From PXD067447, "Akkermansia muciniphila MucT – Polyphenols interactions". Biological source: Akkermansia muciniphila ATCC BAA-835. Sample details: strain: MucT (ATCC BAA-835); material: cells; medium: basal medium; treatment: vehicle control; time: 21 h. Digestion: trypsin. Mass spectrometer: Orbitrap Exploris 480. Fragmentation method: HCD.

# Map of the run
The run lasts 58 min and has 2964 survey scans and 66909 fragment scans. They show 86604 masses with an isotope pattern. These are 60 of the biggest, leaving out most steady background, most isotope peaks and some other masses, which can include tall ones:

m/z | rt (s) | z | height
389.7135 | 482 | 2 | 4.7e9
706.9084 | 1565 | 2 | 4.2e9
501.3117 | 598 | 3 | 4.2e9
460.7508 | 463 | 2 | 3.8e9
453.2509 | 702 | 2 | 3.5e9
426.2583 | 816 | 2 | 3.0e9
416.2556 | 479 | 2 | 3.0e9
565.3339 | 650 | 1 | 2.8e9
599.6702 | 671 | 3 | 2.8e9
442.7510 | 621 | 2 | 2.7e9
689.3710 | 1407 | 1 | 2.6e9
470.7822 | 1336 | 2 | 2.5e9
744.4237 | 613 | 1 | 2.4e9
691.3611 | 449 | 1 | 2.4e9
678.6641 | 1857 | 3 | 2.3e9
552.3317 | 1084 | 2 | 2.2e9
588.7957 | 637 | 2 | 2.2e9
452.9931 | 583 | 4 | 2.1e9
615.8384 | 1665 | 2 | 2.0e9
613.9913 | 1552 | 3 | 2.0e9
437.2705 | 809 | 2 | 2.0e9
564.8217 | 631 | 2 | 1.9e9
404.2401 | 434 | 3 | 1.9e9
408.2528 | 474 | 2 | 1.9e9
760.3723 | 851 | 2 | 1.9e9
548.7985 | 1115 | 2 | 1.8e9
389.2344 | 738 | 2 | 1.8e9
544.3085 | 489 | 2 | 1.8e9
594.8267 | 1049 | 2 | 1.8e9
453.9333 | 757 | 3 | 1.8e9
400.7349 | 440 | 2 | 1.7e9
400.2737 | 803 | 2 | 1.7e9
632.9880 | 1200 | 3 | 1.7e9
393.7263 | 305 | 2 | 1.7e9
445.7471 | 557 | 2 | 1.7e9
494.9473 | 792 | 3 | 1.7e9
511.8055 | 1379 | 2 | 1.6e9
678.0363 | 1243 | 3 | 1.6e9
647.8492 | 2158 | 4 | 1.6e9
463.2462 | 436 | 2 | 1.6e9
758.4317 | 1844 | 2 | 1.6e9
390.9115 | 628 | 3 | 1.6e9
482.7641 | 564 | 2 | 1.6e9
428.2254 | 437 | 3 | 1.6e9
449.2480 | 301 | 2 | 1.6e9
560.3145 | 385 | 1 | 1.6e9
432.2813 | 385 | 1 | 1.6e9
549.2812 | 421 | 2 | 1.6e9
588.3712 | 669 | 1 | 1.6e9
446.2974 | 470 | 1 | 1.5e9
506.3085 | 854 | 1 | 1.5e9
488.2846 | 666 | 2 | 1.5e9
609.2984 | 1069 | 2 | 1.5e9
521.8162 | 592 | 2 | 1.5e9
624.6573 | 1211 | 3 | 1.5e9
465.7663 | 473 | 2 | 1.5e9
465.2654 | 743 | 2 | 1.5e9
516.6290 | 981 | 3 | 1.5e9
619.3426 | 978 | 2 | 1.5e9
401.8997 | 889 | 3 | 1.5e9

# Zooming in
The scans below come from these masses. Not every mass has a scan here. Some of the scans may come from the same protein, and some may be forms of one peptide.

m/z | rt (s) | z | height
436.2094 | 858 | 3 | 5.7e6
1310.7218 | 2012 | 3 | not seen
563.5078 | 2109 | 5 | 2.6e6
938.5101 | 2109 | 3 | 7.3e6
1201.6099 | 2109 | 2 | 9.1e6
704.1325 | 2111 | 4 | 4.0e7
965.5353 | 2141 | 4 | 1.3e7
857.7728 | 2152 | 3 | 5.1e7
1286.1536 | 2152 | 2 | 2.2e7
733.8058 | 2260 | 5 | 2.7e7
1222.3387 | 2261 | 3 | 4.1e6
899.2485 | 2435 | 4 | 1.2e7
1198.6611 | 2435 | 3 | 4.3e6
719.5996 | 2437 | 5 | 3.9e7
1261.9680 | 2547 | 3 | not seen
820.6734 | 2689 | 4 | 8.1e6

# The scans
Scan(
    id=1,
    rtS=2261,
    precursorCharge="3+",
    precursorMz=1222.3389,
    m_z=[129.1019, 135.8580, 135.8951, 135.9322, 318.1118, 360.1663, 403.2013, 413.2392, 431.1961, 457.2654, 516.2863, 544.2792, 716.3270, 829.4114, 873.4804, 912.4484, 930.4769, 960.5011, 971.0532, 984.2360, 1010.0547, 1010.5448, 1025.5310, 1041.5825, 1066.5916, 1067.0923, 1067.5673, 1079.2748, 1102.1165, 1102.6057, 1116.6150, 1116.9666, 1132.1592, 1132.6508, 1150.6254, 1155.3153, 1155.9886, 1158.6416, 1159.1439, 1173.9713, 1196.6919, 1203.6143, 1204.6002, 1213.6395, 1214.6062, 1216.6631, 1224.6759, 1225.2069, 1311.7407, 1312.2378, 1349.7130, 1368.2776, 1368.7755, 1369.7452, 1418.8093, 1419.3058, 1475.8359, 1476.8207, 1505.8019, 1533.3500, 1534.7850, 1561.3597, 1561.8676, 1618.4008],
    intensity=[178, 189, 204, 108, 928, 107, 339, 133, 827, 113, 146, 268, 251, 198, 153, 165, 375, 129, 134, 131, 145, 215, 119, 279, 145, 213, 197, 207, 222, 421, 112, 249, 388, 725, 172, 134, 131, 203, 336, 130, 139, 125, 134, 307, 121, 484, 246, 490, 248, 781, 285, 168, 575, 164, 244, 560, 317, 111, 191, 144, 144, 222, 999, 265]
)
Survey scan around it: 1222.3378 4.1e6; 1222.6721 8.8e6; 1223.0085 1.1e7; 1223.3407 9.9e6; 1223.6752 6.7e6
Top candidate: AMDLIGDLTLC(+71.04)GKPILGHVIAIKPGHGPNTELTAK
Confidence: 0.40
Next best: something unlisted [0.60]
Peak identities: 129.1019 y1-H2O+, 318.1118 b3+, 403.2013 a4+, 431.1961 b4+, 516.2863 a5+, 544.2792 b5+, 716.3270 b7+, 829.4114 b8+, 873.4804 y8+, 912.4484 b9-H2O+, 930.4769 b9+, 960.5011 b18++, 1010.0547 b19++, 1025.5310 b10-H2O+, 1066.5916 b20++, 1067.0923 b20++ 13C, 1067.5673 y10+, 1102.1165 b21++, 1132.1592 y22++, 1158.6416 b22++, 1159.1439 b22++ 13C, 1203.6143 y12-H2O+, 1204.6002 y12-NH3+, 1216.6631 prec-NH3+++, 1311.7407 y25++, 1349.7130 y13+, 1368.2776 b26++, 1418.8093 y27++, 1419.3058 y27++ 13C, 1561.3597 y30++

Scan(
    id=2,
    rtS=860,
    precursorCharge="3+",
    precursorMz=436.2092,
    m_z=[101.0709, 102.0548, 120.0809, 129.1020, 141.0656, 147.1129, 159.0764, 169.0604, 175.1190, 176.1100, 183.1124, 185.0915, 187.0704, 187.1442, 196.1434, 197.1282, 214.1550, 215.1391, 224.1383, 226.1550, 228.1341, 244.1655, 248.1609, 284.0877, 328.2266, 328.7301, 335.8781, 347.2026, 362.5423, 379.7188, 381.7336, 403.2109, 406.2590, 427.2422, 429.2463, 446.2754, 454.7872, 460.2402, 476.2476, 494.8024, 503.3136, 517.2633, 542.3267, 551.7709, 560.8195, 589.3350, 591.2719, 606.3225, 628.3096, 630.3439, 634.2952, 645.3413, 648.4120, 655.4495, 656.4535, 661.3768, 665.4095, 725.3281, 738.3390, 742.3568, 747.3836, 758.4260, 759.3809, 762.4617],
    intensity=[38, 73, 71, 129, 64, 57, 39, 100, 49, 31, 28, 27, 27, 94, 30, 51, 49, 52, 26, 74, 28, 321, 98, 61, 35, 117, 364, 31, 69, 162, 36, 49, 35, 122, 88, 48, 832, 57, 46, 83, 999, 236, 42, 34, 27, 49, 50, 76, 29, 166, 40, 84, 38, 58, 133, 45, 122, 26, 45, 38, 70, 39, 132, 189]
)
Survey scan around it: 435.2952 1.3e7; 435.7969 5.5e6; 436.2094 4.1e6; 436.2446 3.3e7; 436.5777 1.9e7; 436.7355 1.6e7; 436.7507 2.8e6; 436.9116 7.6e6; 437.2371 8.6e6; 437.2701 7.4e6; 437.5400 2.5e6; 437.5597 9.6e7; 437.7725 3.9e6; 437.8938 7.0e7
Top candidate: GEELMSKEPMR
Confidence: 0.90
Next best: n/a
Peak identities: 102.0548 Imm-E, 159.0764 a2+, 169.0604 b2-H2O+, 175.1190 y1+, 187.0704 b2+, 403.2109 y3+, 551.7709 y9-H2O++, 747.3836 y6+
Further peaks fit a co-eluting peptide: AKQIQFDETAR, charge 3, m/z 436.23; its peaks: 347.2026 y3+, 476.2476 y4+, 591.2719 y5+, 738.3390 y6+

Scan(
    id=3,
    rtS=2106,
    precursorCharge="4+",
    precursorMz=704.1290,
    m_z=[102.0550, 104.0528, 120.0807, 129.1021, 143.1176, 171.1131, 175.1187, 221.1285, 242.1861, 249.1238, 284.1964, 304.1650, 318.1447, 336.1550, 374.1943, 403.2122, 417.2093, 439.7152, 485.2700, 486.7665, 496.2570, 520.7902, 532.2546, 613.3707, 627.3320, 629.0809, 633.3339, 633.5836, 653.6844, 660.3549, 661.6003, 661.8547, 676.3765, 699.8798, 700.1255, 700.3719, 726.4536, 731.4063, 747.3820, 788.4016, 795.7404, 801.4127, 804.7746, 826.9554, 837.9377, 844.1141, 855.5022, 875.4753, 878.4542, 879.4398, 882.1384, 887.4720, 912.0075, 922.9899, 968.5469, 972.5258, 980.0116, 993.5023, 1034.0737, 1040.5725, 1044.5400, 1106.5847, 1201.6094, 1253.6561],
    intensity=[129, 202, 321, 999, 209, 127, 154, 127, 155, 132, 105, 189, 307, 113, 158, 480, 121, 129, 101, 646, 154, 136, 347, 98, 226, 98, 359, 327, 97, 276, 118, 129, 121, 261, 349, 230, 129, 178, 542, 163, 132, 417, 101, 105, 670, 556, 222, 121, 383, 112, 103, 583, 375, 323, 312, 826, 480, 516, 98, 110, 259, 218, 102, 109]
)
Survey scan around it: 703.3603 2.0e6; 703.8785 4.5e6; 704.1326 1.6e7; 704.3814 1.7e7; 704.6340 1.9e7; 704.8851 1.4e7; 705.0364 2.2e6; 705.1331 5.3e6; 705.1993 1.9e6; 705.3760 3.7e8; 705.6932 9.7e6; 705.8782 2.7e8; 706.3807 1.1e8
Against scan 2, the neutral mass is about 1506.88 Da heavier. Recurring here: that scan's y1+, y3+ and y6+.
Top candidate: GLIKGGSLENAVVIRGEELMSKEPMR
Confidence: 0.99
Next best: n/a
Peak identities: 102.0550 Imm-E, 104.0528 Imm-M, 143.1176 a2+, 171.1131 b2+, 175.1187 y1+, 242.1861 IK internal, 284.1964 b3+, 374.1943 y6++, 403.2122 y3+, 439.7152 y7++, 485.2700 b10++, 496.2570 y8++, 520.7902 b11++, 532.2546 y4+, 613.3707 b7+, 633.3339 y23++++, 633.5836 y23++++ 13C, 653.6844 y17+++, 660.3549 y5+, 661.6003 y24++++, 661.8547 y24++++ 13C, 699.8798 prec-NH3++++, 700.1255 prec-NH3++++ 13C, 700.3719 prec-NH3++++ 13C2, 726.4536 b8+, 747.3820 y6+, 788.4016 y13++, 801.4127 y22+++, 837.9377 y14++, 844.1141 y23+++, 855.5022 b9+, 887.4720 y15++, 912.0075 b18++, 922.9899 y16++, 968.5469 b19++, 980.0116 y17++, 1034.0737 b20++, 1040.5725 b11+, 1044.5400 y18++, 1201.6094 y22++

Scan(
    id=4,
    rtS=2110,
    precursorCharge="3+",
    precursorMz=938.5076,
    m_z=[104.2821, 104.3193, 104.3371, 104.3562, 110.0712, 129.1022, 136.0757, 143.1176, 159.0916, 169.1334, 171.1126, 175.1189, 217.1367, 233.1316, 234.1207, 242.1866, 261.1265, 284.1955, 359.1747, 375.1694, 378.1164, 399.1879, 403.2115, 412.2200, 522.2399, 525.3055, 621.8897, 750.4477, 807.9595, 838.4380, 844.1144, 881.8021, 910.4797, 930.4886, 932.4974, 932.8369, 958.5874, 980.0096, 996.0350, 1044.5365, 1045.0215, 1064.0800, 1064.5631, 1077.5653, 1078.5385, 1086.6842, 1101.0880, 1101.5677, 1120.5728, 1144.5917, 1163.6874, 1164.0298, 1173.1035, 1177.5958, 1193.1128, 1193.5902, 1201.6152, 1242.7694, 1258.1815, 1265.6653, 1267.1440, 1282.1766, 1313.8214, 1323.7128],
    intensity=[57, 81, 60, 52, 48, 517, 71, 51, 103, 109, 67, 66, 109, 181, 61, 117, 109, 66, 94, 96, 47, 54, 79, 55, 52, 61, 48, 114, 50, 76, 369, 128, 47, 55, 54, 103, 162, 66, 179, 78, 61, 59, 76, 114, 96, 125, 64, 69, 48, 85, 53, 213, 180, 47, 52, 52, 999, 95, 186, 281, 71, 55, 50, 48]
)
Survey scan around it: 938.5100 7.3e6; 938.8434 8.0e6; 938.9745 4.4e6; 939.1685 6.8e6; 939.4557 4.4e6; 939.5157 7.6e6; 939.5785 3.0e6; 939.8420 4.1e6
The same neutral mass as scan 3, in a different charge state and at about the same time. Recurring here: scan 3's b2+, b3+, y1+, y3+, y17++, y18++, y22++ and y23+++.
Top candidate: GLIKGGSLENAVVIRGEELMSKEPMR
Confidence: 0.90
Next best: n/a
Peak identities: 143.1176 a2+, 171.1126 b2+, 175.1189 y1+, 284.1955 b3+, 403.2115 y3+, 844.1144 y23+++, 881.8021 y24+++, 932.4974 prec-H2O+++, 932.8369 prec-NH3+++, 980.0096 y17++, 1044.5365 y18++, 1101.0880 y19++, 1144.5917 y20++, 1173.1035 y21++, 1193.1128 y22-NH3++, 1201.6152 y22++, 1265.6653 y23++
Further peaks fit a co-eluting peptide: MMDWAGVKGLAAKFPVR, charge 2, m/z 939.00; its peaks: 378.1164 b3+, 958.5874 y9+, 1086.6842 y10+, 1242.7694 y12+

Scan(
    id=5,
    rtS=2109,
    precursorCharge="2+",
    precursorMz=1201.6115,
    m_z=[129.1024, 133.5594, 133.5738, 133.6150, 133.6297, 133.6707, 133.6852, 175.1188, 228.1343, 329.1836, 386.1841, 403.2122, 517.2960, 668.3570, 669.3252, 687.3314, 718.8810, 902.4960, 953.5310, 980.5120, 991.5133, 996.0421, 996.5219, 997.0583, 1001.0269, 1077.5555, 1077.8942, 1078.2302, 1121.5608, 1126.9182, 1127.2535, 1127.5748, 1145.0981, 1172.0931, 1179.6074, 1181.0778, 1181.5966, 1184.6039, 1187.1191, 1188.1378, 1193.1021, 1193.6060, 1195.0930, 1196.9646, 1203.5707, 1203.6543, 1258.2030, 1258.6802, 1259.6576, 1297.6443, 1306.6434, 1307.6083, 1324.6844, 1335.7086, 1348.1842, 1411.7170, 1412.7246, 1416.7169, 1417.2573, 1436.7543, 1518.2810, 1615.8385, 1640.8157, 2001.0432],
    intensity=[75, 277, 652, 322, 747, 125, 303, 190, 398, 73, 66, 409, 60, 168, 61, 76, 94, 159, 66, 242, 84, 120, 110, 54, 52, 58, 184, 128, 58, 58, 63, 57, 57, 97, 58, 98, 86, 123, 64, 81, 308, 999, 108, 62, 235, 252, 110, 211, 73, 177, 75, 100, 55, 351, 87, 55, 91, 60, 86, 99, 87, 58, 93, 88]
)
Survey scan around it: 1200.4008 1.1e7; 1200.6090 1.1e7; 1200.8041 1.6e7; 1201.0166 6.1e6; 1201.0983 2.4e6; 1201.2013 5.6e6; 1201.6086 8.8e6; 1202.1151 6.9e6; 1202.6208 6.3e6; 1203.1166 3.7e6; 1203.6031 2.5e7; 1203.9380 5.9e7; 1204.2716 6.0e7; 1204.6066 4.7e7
Top candidate: GGSLENAVVIRGEELMSKEPMR
Confidence: 0.60
Next best: something unlisted [0.40]
Peak identities: 175.1188 y1+, 386.1841 y3-NH3+, 403.2122 y3+, 991.5133 y8+, 1193.1021 prec-NH3++, 1411.7170 b14+, 1412.7246 b14+ 13C

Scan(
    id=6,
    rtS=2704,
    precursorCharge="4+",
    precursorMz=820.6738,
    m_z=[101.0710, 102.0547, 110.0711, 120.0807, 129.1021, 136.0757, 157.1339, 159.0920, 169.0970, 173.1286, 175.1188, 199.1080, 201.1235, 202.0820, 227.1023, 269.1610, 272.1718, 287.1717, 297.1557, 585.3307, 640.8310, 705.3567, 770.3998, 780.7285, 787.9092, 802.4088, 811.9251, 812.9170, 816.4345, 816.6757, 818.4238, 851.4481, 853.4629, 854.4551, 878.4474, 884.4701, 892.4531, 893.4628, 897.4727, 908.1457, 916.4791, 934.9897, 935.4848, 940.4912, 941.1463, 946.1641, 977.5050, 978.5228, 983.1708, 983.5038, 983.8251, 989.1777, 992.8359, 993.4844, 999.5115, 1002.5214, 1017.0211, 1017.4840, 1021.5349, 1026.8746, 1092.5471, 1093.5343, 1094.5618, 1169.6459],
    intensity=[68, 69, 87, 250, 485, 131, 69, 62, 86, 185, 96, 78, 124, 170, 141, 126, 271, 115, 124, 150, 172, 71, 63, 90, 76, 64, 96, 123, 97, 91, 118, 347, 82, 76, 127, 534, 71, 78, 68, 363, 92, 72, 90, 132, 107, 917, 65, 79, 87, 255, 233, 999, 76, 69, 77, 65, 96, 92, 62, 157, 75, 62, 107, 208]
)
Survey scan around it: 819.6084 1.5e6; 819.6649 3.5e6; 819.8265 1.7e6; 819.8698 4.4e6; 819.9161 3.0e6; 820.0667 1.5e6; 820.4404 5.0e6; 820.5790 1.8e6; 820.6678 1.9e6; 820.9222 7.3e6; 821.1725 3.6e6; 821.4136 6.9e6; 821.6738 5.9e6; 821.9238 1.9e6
Top candidate: GGSLENAVVIRGEELMSKEPMRFINEFAR
Confidence: 0.99
Next best: n/a
Peak identities: 102.0547 Imm-E, 120.0807 Imm-F, 173.1286 SL-CO internal, 175.1188 y1+, 199.1080 EP-CO internal, 201.1235 SL internal, 202.0820 b3+, 227.1023 EP internal, 297.1557 b4-H2O+, 640.8310 y10++, 705.3567 y11++, 780.7285 y19+++, 812.9170 y13++, 816.4345 prec-NH3++++, 818.4238 y20+++, 851.4481 y21+++, 878.4474 y14++, 884.4701 y22+++, 908.1457 y23+++, 934.9897 y15++, 935.4848 y15++ 13C, 940.4912 b10+, 946.1641 y24+++, 989.1777 y25+++, 999.5115 y16++, 1026.8746 y26+++, 1092.5471 y18++

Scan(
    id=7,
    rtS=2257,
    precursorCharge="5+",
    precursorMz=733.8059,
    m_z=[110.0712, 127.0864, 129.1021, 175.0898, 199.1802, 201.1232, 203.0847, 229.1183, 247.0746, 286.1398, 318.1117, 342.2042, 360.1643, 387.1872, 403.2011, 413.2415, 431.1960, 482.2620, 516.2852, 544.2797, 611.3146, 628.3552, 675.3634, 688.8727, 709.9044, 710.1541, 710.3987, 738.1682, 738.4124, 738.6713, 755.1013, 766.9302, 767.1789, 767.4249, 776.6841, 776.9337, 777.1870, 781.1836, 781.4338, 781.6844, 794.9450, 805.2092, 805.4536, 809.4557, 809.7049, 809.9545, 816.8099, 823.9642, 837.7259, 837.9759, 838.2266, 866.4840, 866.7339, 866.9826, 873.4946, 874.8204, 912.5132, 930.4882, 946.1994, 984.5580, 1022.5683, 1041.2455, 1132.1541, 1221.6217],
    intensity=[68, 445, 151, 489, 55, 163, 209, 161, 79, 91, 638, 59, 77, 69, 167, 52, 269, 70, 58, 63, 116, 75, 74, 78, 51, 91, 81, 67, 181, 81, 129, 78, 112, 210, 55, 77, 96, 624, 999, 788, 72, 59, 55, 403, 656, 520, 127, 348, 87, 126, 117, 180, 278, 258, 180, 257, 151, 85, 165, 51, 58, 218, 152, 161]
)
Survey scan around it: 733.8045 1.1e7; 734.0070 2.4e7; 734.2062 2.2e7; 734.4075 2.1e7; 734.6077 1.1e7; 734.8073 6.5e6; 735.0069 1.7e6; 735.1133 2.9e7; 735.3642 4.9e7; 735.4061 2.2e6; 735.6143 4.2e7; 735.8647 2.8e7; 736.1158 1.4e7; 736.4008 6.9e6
Top candidate: AMDLIGDLTLC(+71.04)GKPILGHVIAIKPGHGPNTELTAK
Confidence: 0.35
Next best: something unlisted [0.65]
Peak identities: 110.0712 Imm-H, 129.1021 y1-H2O+, 175.0898 a2+, 201.1232 y2-NH3+, 203.0847 b2+, 286.1398 IGD internal, 318.1117 b3+, 342.2042 DLI internal, 387.1872 GDLT internal, 403.2011 a4+, 431.1960 b4+, 516.2852 a5+, 544.2797 b5+, 611.3146 y12++, 628.3552 y18+++, 675.3634 y13++, 755.1013 y22+++, 767.4249 y15++, 816.8099 y24+++, 823.9642 y16++, 873.4946 y17++, 874.8204 y25+++, 912.5132 b26+++, 930.4882 y9+, 946.1994 y27+++, 1041.2455 y30+++, 1132.1541 y22++, 1221.6217 y12+

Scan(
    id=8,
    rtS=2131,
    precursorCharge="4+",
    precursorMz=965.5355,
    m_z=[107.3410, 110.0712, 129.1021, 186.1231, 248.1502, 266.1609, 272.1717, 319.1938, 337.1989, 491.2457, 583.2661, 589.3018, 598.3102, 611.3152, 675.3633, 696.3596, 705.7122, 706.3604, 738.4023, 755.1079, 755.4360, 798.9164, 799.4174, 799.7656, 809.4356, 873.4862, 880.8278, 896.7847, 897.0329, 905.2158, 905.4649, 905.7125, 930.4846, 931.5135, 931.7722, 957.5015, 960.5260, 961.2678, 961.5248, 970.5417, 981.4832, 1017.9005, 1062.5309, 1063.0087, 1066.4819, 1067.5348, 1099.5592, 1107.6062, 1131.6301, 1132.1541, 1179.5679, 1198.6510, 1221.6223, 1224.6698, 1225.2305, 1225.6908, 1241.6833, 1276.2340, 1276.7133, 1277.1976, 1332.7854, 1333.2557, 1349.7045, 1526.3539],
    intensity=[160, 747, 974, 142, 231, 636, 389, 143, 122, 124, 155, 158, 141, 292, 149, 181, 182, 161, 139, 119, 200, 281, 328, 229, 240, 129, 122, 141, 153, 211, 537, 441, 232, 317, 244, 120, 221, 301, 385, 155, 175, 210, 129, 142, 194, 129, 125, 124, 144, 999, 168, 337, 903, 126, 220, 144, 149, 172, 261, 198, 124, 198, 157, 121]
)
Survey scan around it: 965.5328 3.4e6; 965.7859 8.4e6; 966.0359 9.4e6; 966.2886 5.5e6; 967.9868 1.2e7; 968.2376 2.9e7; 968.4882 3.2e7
Top candidate: HKAMDLIGDLTLCGKPILGHVIAIKPGHGPNTELTAK
Confidence: 0.99
Next best: n/a
Peak identities: 110.0712 Imm-H, 129.1021 y1-H2O+, 186.1231 GK internal, 248.1502 b2-H2O+, 266.1609 b2+, 319.1938 y3+, 337.1989 b3+, 491.2457 b9++, 583.2661 b5+, 589.3018 b11-H2O++, 598.3102 b11++, 611.3152 y12++, 675.3633 y13++, 696.3596 b6+, 706.3604 b13++, 738.4023 b21+++, 755.1079 y22+++, 755.4360 y22+++ 13C, 798.9164 b15++, 799.4174 b15++ 13C, 809.4356 b7+, 930.4846 y9+, 960.5260 b18++, 961.2678 prec-NH3++++, 961.5248 y19-H2O++, 970.5417 y19++, 981.4832 b9+, 1132.1541 y22++, 1198.6510 y35+++, 1221.6223 y12+, 1349.7045 y13+

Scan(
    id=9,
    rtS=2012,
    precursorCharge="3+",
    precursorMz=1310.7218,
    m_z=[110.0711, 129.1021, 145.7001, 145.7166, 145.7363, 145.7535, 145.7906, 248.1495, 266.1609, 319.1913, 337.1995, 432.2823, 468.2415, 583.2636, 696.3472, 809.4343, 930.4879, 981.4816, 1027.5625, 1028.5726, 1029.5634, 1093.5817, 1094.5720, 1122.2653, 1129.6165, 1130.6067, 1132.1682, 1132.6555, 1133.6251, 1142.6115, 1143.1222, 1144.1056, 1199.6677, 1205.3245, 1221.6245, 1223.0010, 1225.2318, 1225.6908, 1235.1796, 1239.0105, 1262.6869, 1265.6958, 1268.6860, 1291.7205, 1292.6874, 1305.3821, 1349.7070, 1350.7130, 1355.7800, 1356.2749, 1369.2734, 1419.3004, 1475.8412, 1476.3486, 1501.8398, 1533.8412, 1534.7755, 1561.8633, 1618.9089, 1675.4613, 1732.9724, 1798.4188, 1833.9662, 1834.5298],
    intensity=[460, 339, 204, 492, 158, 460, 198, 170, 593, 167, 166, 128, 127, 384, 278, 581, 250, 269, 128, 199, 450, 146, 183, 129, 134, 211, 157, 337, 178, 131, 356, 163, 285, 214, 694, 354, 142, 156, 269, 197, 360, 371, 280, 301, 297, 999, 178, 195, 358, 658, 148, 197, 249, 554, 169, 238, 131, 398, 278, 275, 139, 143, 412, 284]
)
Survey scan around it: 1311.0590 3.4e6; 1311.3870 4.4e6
Top candidate: HKAMDLIGDLTLC(+71.04)GKPILGHVIAIKPGHGPNTELTAK
Confidence: 0.35
Next best: something unlisted [0.65]
Peak identities: 110.0711 Imm-H, 129.1021 y1-H2O+, 248.1495 b2-H2O+, 266.1609 b2+, 319.1913 y3+, 337.1995 b3+, 432.2823 y4+, 468.2415 b4+, 583.2636 b5+, 696.3472 b6+, 809.4343 b7+, 930.4879 y9+, 981.4816 b9+, 1094.5720 b10+, 1132.1682 y22++, 1133.6251 b21-H2O++, 1142.6115 b21++, 1221.6245 y12+, 1225.6908 b23-H2O++, 1349.7070 y13+, 1350.7130 y13+ 13C, 1533.8412 y15+

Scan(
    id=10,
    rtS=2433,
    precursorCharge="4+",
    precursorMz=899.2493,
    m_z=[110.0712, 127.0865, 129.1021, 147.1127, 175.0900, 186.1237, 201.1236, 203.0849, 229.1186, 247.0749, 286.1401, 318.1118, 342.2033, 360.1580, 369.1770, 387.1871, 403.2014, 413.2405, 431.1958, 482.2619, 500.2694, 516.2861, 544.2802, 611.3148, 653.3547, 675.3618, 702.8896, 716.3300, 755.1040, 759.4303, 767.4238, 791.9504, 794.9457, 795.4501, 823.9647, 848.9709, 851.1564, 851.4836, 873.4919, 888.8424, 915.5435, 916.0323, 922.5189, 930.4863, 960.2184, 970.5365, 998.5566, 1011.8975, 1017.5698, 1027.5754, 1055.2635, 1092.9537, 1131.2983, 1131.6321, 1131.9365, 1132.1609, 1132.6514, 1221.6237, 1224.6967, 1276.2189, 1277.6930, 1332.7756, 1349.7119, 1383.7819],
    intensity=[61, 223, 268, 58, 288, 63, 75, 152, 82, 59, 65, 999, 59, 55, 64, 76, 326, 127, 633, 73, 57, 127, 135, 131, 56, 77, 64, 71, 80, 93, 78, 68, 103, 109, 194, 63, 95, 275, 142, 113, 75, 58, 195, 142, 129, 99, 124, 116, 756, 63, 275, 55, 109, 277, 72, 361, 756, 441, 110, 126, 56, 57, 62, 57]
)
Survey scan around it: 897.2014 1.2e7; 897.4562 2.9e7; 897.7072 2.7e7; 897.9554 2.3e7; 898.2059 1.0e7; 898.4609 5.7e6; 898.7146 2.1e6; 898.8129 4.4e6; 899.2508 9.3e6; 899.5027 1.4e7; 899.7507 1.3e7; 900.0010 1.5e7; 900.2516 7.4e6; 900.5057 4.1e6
Relative to scan 8, the neutral mass is about 265.14 Da lighter. Shared peaks include that scan's y9+, y12+, y12++, y13+, y13++, y19++, y22++ and y22+++. Shifted by that mass: scan 8's b7+ to 544.2802 (b5+ here), b9+ to 716.3300 (b7+ here).
Top candidate: AMDLIGDLTLCGKPILGHVIAIKPGHGPNTELTAK
Confidence: 0.99
Next best: n/a
Peak identities: 110.0712 Imm-H, 129.1021 y1-H2O+, 147.1127 y1+, 175.0900 a2+, 186.1237 GK internal, 201.1236 y2-NH3+, 203.0849 b2+, 229.1186 DL internal, 247.0749 MD internal, 286.1401 IGD internal, 318.1118 b3+, 342.2033 DLI internal, 360.1580 MDL internal, 387.1871 GDLT internal, 403.2014 a4+, 431.1958 b4+, 516.2861 a5+, 544.2802 b5+, 611.3148 y12++, 675.3618 y13++, 716.3300 b7+, 755.1040 y22+++, 767.4238 y15++, 823.9647 y16++, 851.1564 y25+++, 851.4836 y25+++ 13C, 873.4919 y17++, 922.5189 y27+++, 930.4863 y9+, 960.2184 y28+++, 970.5365 y19++, 998.5566 y29+++, 1011.8975 b30+++, 1017.5698 y30+++, 1055.2635 y31+++, 1092.9537 y32+++, 1131.2983 y33+++, 1131.6321 y33+++ 13C, 1132.1609 y22++, 1221.6237 y12+, 1224.6967 y24++, 1276.2189 y25++, 1349.7119 y13+

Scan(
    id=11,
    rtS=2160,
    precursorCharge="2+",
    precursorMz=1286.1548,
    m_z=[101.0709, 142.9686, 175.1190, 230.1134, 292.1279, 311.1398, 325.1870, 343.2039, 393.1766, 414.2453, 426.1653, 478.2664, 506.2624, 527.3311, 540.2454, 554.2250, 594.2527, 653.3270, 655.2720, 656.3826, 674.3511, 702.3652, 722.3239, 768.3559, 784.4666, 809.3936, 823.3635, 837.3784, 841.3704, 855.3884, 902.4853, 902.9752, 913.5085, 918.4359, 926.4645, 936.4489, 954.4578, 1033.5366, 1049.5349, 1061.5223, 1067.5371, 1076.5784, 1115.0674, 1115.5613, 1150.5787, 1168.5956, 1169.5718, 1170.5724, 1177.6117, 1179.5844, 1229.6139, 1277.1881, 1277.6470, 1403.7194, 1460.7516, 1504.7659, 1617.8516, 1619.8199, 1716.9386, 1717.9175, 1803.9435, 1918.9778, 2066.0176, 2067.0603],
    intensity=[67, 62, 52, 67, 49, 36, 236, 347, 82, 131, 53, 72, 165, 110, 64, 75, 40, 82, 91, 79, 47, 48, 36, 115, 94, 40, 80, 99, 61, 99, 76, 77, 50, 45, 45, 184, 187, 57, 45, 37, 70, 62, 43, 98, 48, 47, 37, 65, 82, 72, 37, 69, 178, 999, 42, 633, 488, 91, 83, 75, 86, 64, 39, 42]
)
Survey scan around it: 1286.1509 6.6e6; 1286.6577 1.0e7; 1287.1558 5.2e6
Top candidate: ITQYFDSVITPETYEKELAPAR
Confidence: 0.99
Next best: n/a
Peak identities: 101.0709 Imm-Q, 175.1190 y1+, 230.1134 TQ internal, 292.1279 QY internal, 311.1398 YF internal, 325.1870 b3-H2O+, 343.2039 b3+, 393.1766 TQY internal, 414.2453 y4+, 426.1653 YFD internal, 478.2664 a4+, 506.2624 b4+, 527.3311 y5+, 540.2454 TQYF internal, 554.2250 QYFD internal, 653.3270 b5+, 656.3826 y6+, 702.3652 y12++, 768.3559 b6+, 784.4666 y7+, 837.3784 b7-H2O+, 855.3884 b7+, 902.4853 y16++, 913.5085 y8+, 926.4645 a8+, 936.4489 b8-H2O+, 954.4578 b8+, 1033.5366 y18++, 1049.5349 b9-H2O+, 1067.5371 b9+, 1076.5784 y9+, 1115.0674 b19++, 1115.5613 b19++ 13C, 1150.5787 b10-H2O+, 1168.5956 b10+, 1170.5724 y20-NH3++, 1177.6117 y10+, 1229.6139 y21++, 1277.6470 prec-NH3++, 1403.7194 y12+, 1504.7659 y13+, 1617.8516 y14+, 1716.9386 y15+, 1803.9435 y16+, 1918.9778 y17+, 2066.0176 y18+

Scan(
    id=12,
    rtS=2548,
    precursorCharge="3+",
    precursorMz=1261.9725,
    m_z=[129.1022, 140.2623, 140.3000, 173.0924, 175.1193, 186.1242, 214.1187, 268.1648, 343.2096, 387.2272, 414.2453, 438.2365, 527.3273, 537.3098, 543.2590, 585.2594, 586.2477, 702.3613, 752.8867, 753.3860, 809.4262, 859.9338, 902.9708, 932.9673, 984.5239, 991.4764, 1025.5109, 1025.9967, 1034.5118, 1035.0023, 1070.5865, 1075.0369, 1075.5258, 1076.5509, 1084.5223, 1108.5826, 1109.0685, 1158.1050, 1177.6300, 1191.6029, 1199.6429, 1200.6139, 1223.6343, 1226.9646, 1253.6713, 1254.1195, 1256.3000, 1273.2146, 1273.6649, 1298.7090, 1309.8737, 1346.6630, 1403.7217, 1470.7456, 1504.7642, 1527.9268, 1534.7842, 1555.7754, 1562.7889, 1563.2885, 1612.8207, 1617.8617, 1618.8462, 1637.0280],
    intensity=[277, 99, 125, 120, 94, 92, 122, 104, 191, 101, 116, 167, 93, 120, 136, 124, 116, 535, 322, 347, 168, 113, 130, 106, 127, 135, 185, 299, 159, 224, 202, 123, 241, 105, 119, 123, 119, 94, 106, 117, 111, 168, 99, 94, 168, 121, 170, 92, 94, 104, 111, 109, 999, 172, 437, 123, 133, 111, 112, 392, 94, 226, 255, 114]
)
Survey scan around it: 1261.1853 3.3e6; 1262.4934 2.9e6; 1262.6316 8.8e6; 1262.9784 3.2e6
Top candidate: VSVTC(+71.04)VGPENRITQYFDSVITPETYEKELAPAR
Confidence: 0.40
Next best: something unlisted [0.60]
Peak identities: 175.1193 y1+, 268.1648 b3-H2O+, 343.2096 y3+, 387.2272 b4+, 414.2453 y4+, 527.3273 y5+, 543.2590 b5-H2O+, 702.3613 y12++, 752.8867 y13++, 753.3860 y13++ 13C, 809.4262 y14++, 859.9338 b15++, 1025.9967 b18-NH3++, 1034.5118 b18++, 1075.0369 b19-H2O++, 1075.5258 b19-NH3++, 1177.6300 y10+, 1256.3000 prec-NH3+++, 1403.7217 y12+, 1504.7642 y13+, 1555.7754 b14+, 1562.7889 y27++, 1563.2885 y27++ 13C, 1617.8617 y14+

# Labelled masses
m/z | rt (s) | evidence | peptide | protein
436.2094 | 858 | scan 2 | GEELMSKEPMR | lpxC
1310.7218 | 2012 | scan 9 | HKAMDLIGDLTLC(+71.04)GKPILGHVIAIKPGHGPNTELTAK (only a guess) | lpxC, if the peptide is right
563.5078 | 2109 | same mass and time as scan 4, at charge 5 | GLIKGGSLENAVVIRGEELMSKEPMR | lpxC
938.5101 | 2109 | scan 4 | GLIKGGSLENAVVIRGEELMSKEPMR | lpxC
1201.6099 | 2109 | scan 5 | GGSLENAVVIRGEELMSKEPMR (uncertain) | lpxC, if the peptide is right
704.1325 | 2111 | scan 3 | GLIKGGSLENAVVIRGEELMSKEPMR | lpxC
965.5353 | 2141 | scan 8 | HKAMDLIGDLTLCGKPILGHVIAIKPGHGPNTELTAK | lpxC
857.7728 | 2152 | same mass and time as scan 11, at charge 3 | ITQYFDSVITPETYEKELAPAR | lpxC
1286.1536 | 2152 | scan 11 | ITQYFDSVITPETYEKELAPAR | lpxC
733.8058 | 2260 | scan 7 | AMDLIGDLTLC(+71.04)GKPILGHVIAIKPGHGPNTELTAK (only a guess) | lpxC, if the peptide is right
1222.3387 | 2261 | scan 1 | AMDLIGDLTLC(+71.04)GKPILGHVIAIKPGHGPNTELTAK (only a guess) | lpxC, if the peptide is right
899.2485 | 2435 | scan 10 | AMDLIGDLTLCGKPILGHVIAIKPGHGPNTELTAK | lpxC
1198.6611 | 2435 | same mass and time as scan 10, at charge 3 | AMDLIGDLTLCGKPILGHVIAIKPGHGPNTELTAK | lpxC
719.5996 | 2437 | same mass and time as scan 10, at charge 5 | AMDLIGDLTLCGKPILGHVIAIKPGHGPNTELTAK | lpxC
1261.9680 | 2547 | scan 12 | VSVTC(+71.04)VGPENRITQYFDSVITPETYEKELAPAR (only a guess) | lpxC, if the peptide is right
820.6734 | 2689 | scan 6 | GGSLENAVVIRGEELMSKEPMRFINEFAR | lpxC

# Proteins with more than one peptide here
- Scans 2, 3, 4, 6, 8, 10 and 11: 6 peptides of Multifunctional fusion protein (lpxC, B2UNL5). These scans cover residues 168-189 and 204-273 of its 438 residues. Scans 1, 5, 7, 9 and 12 may belong here too.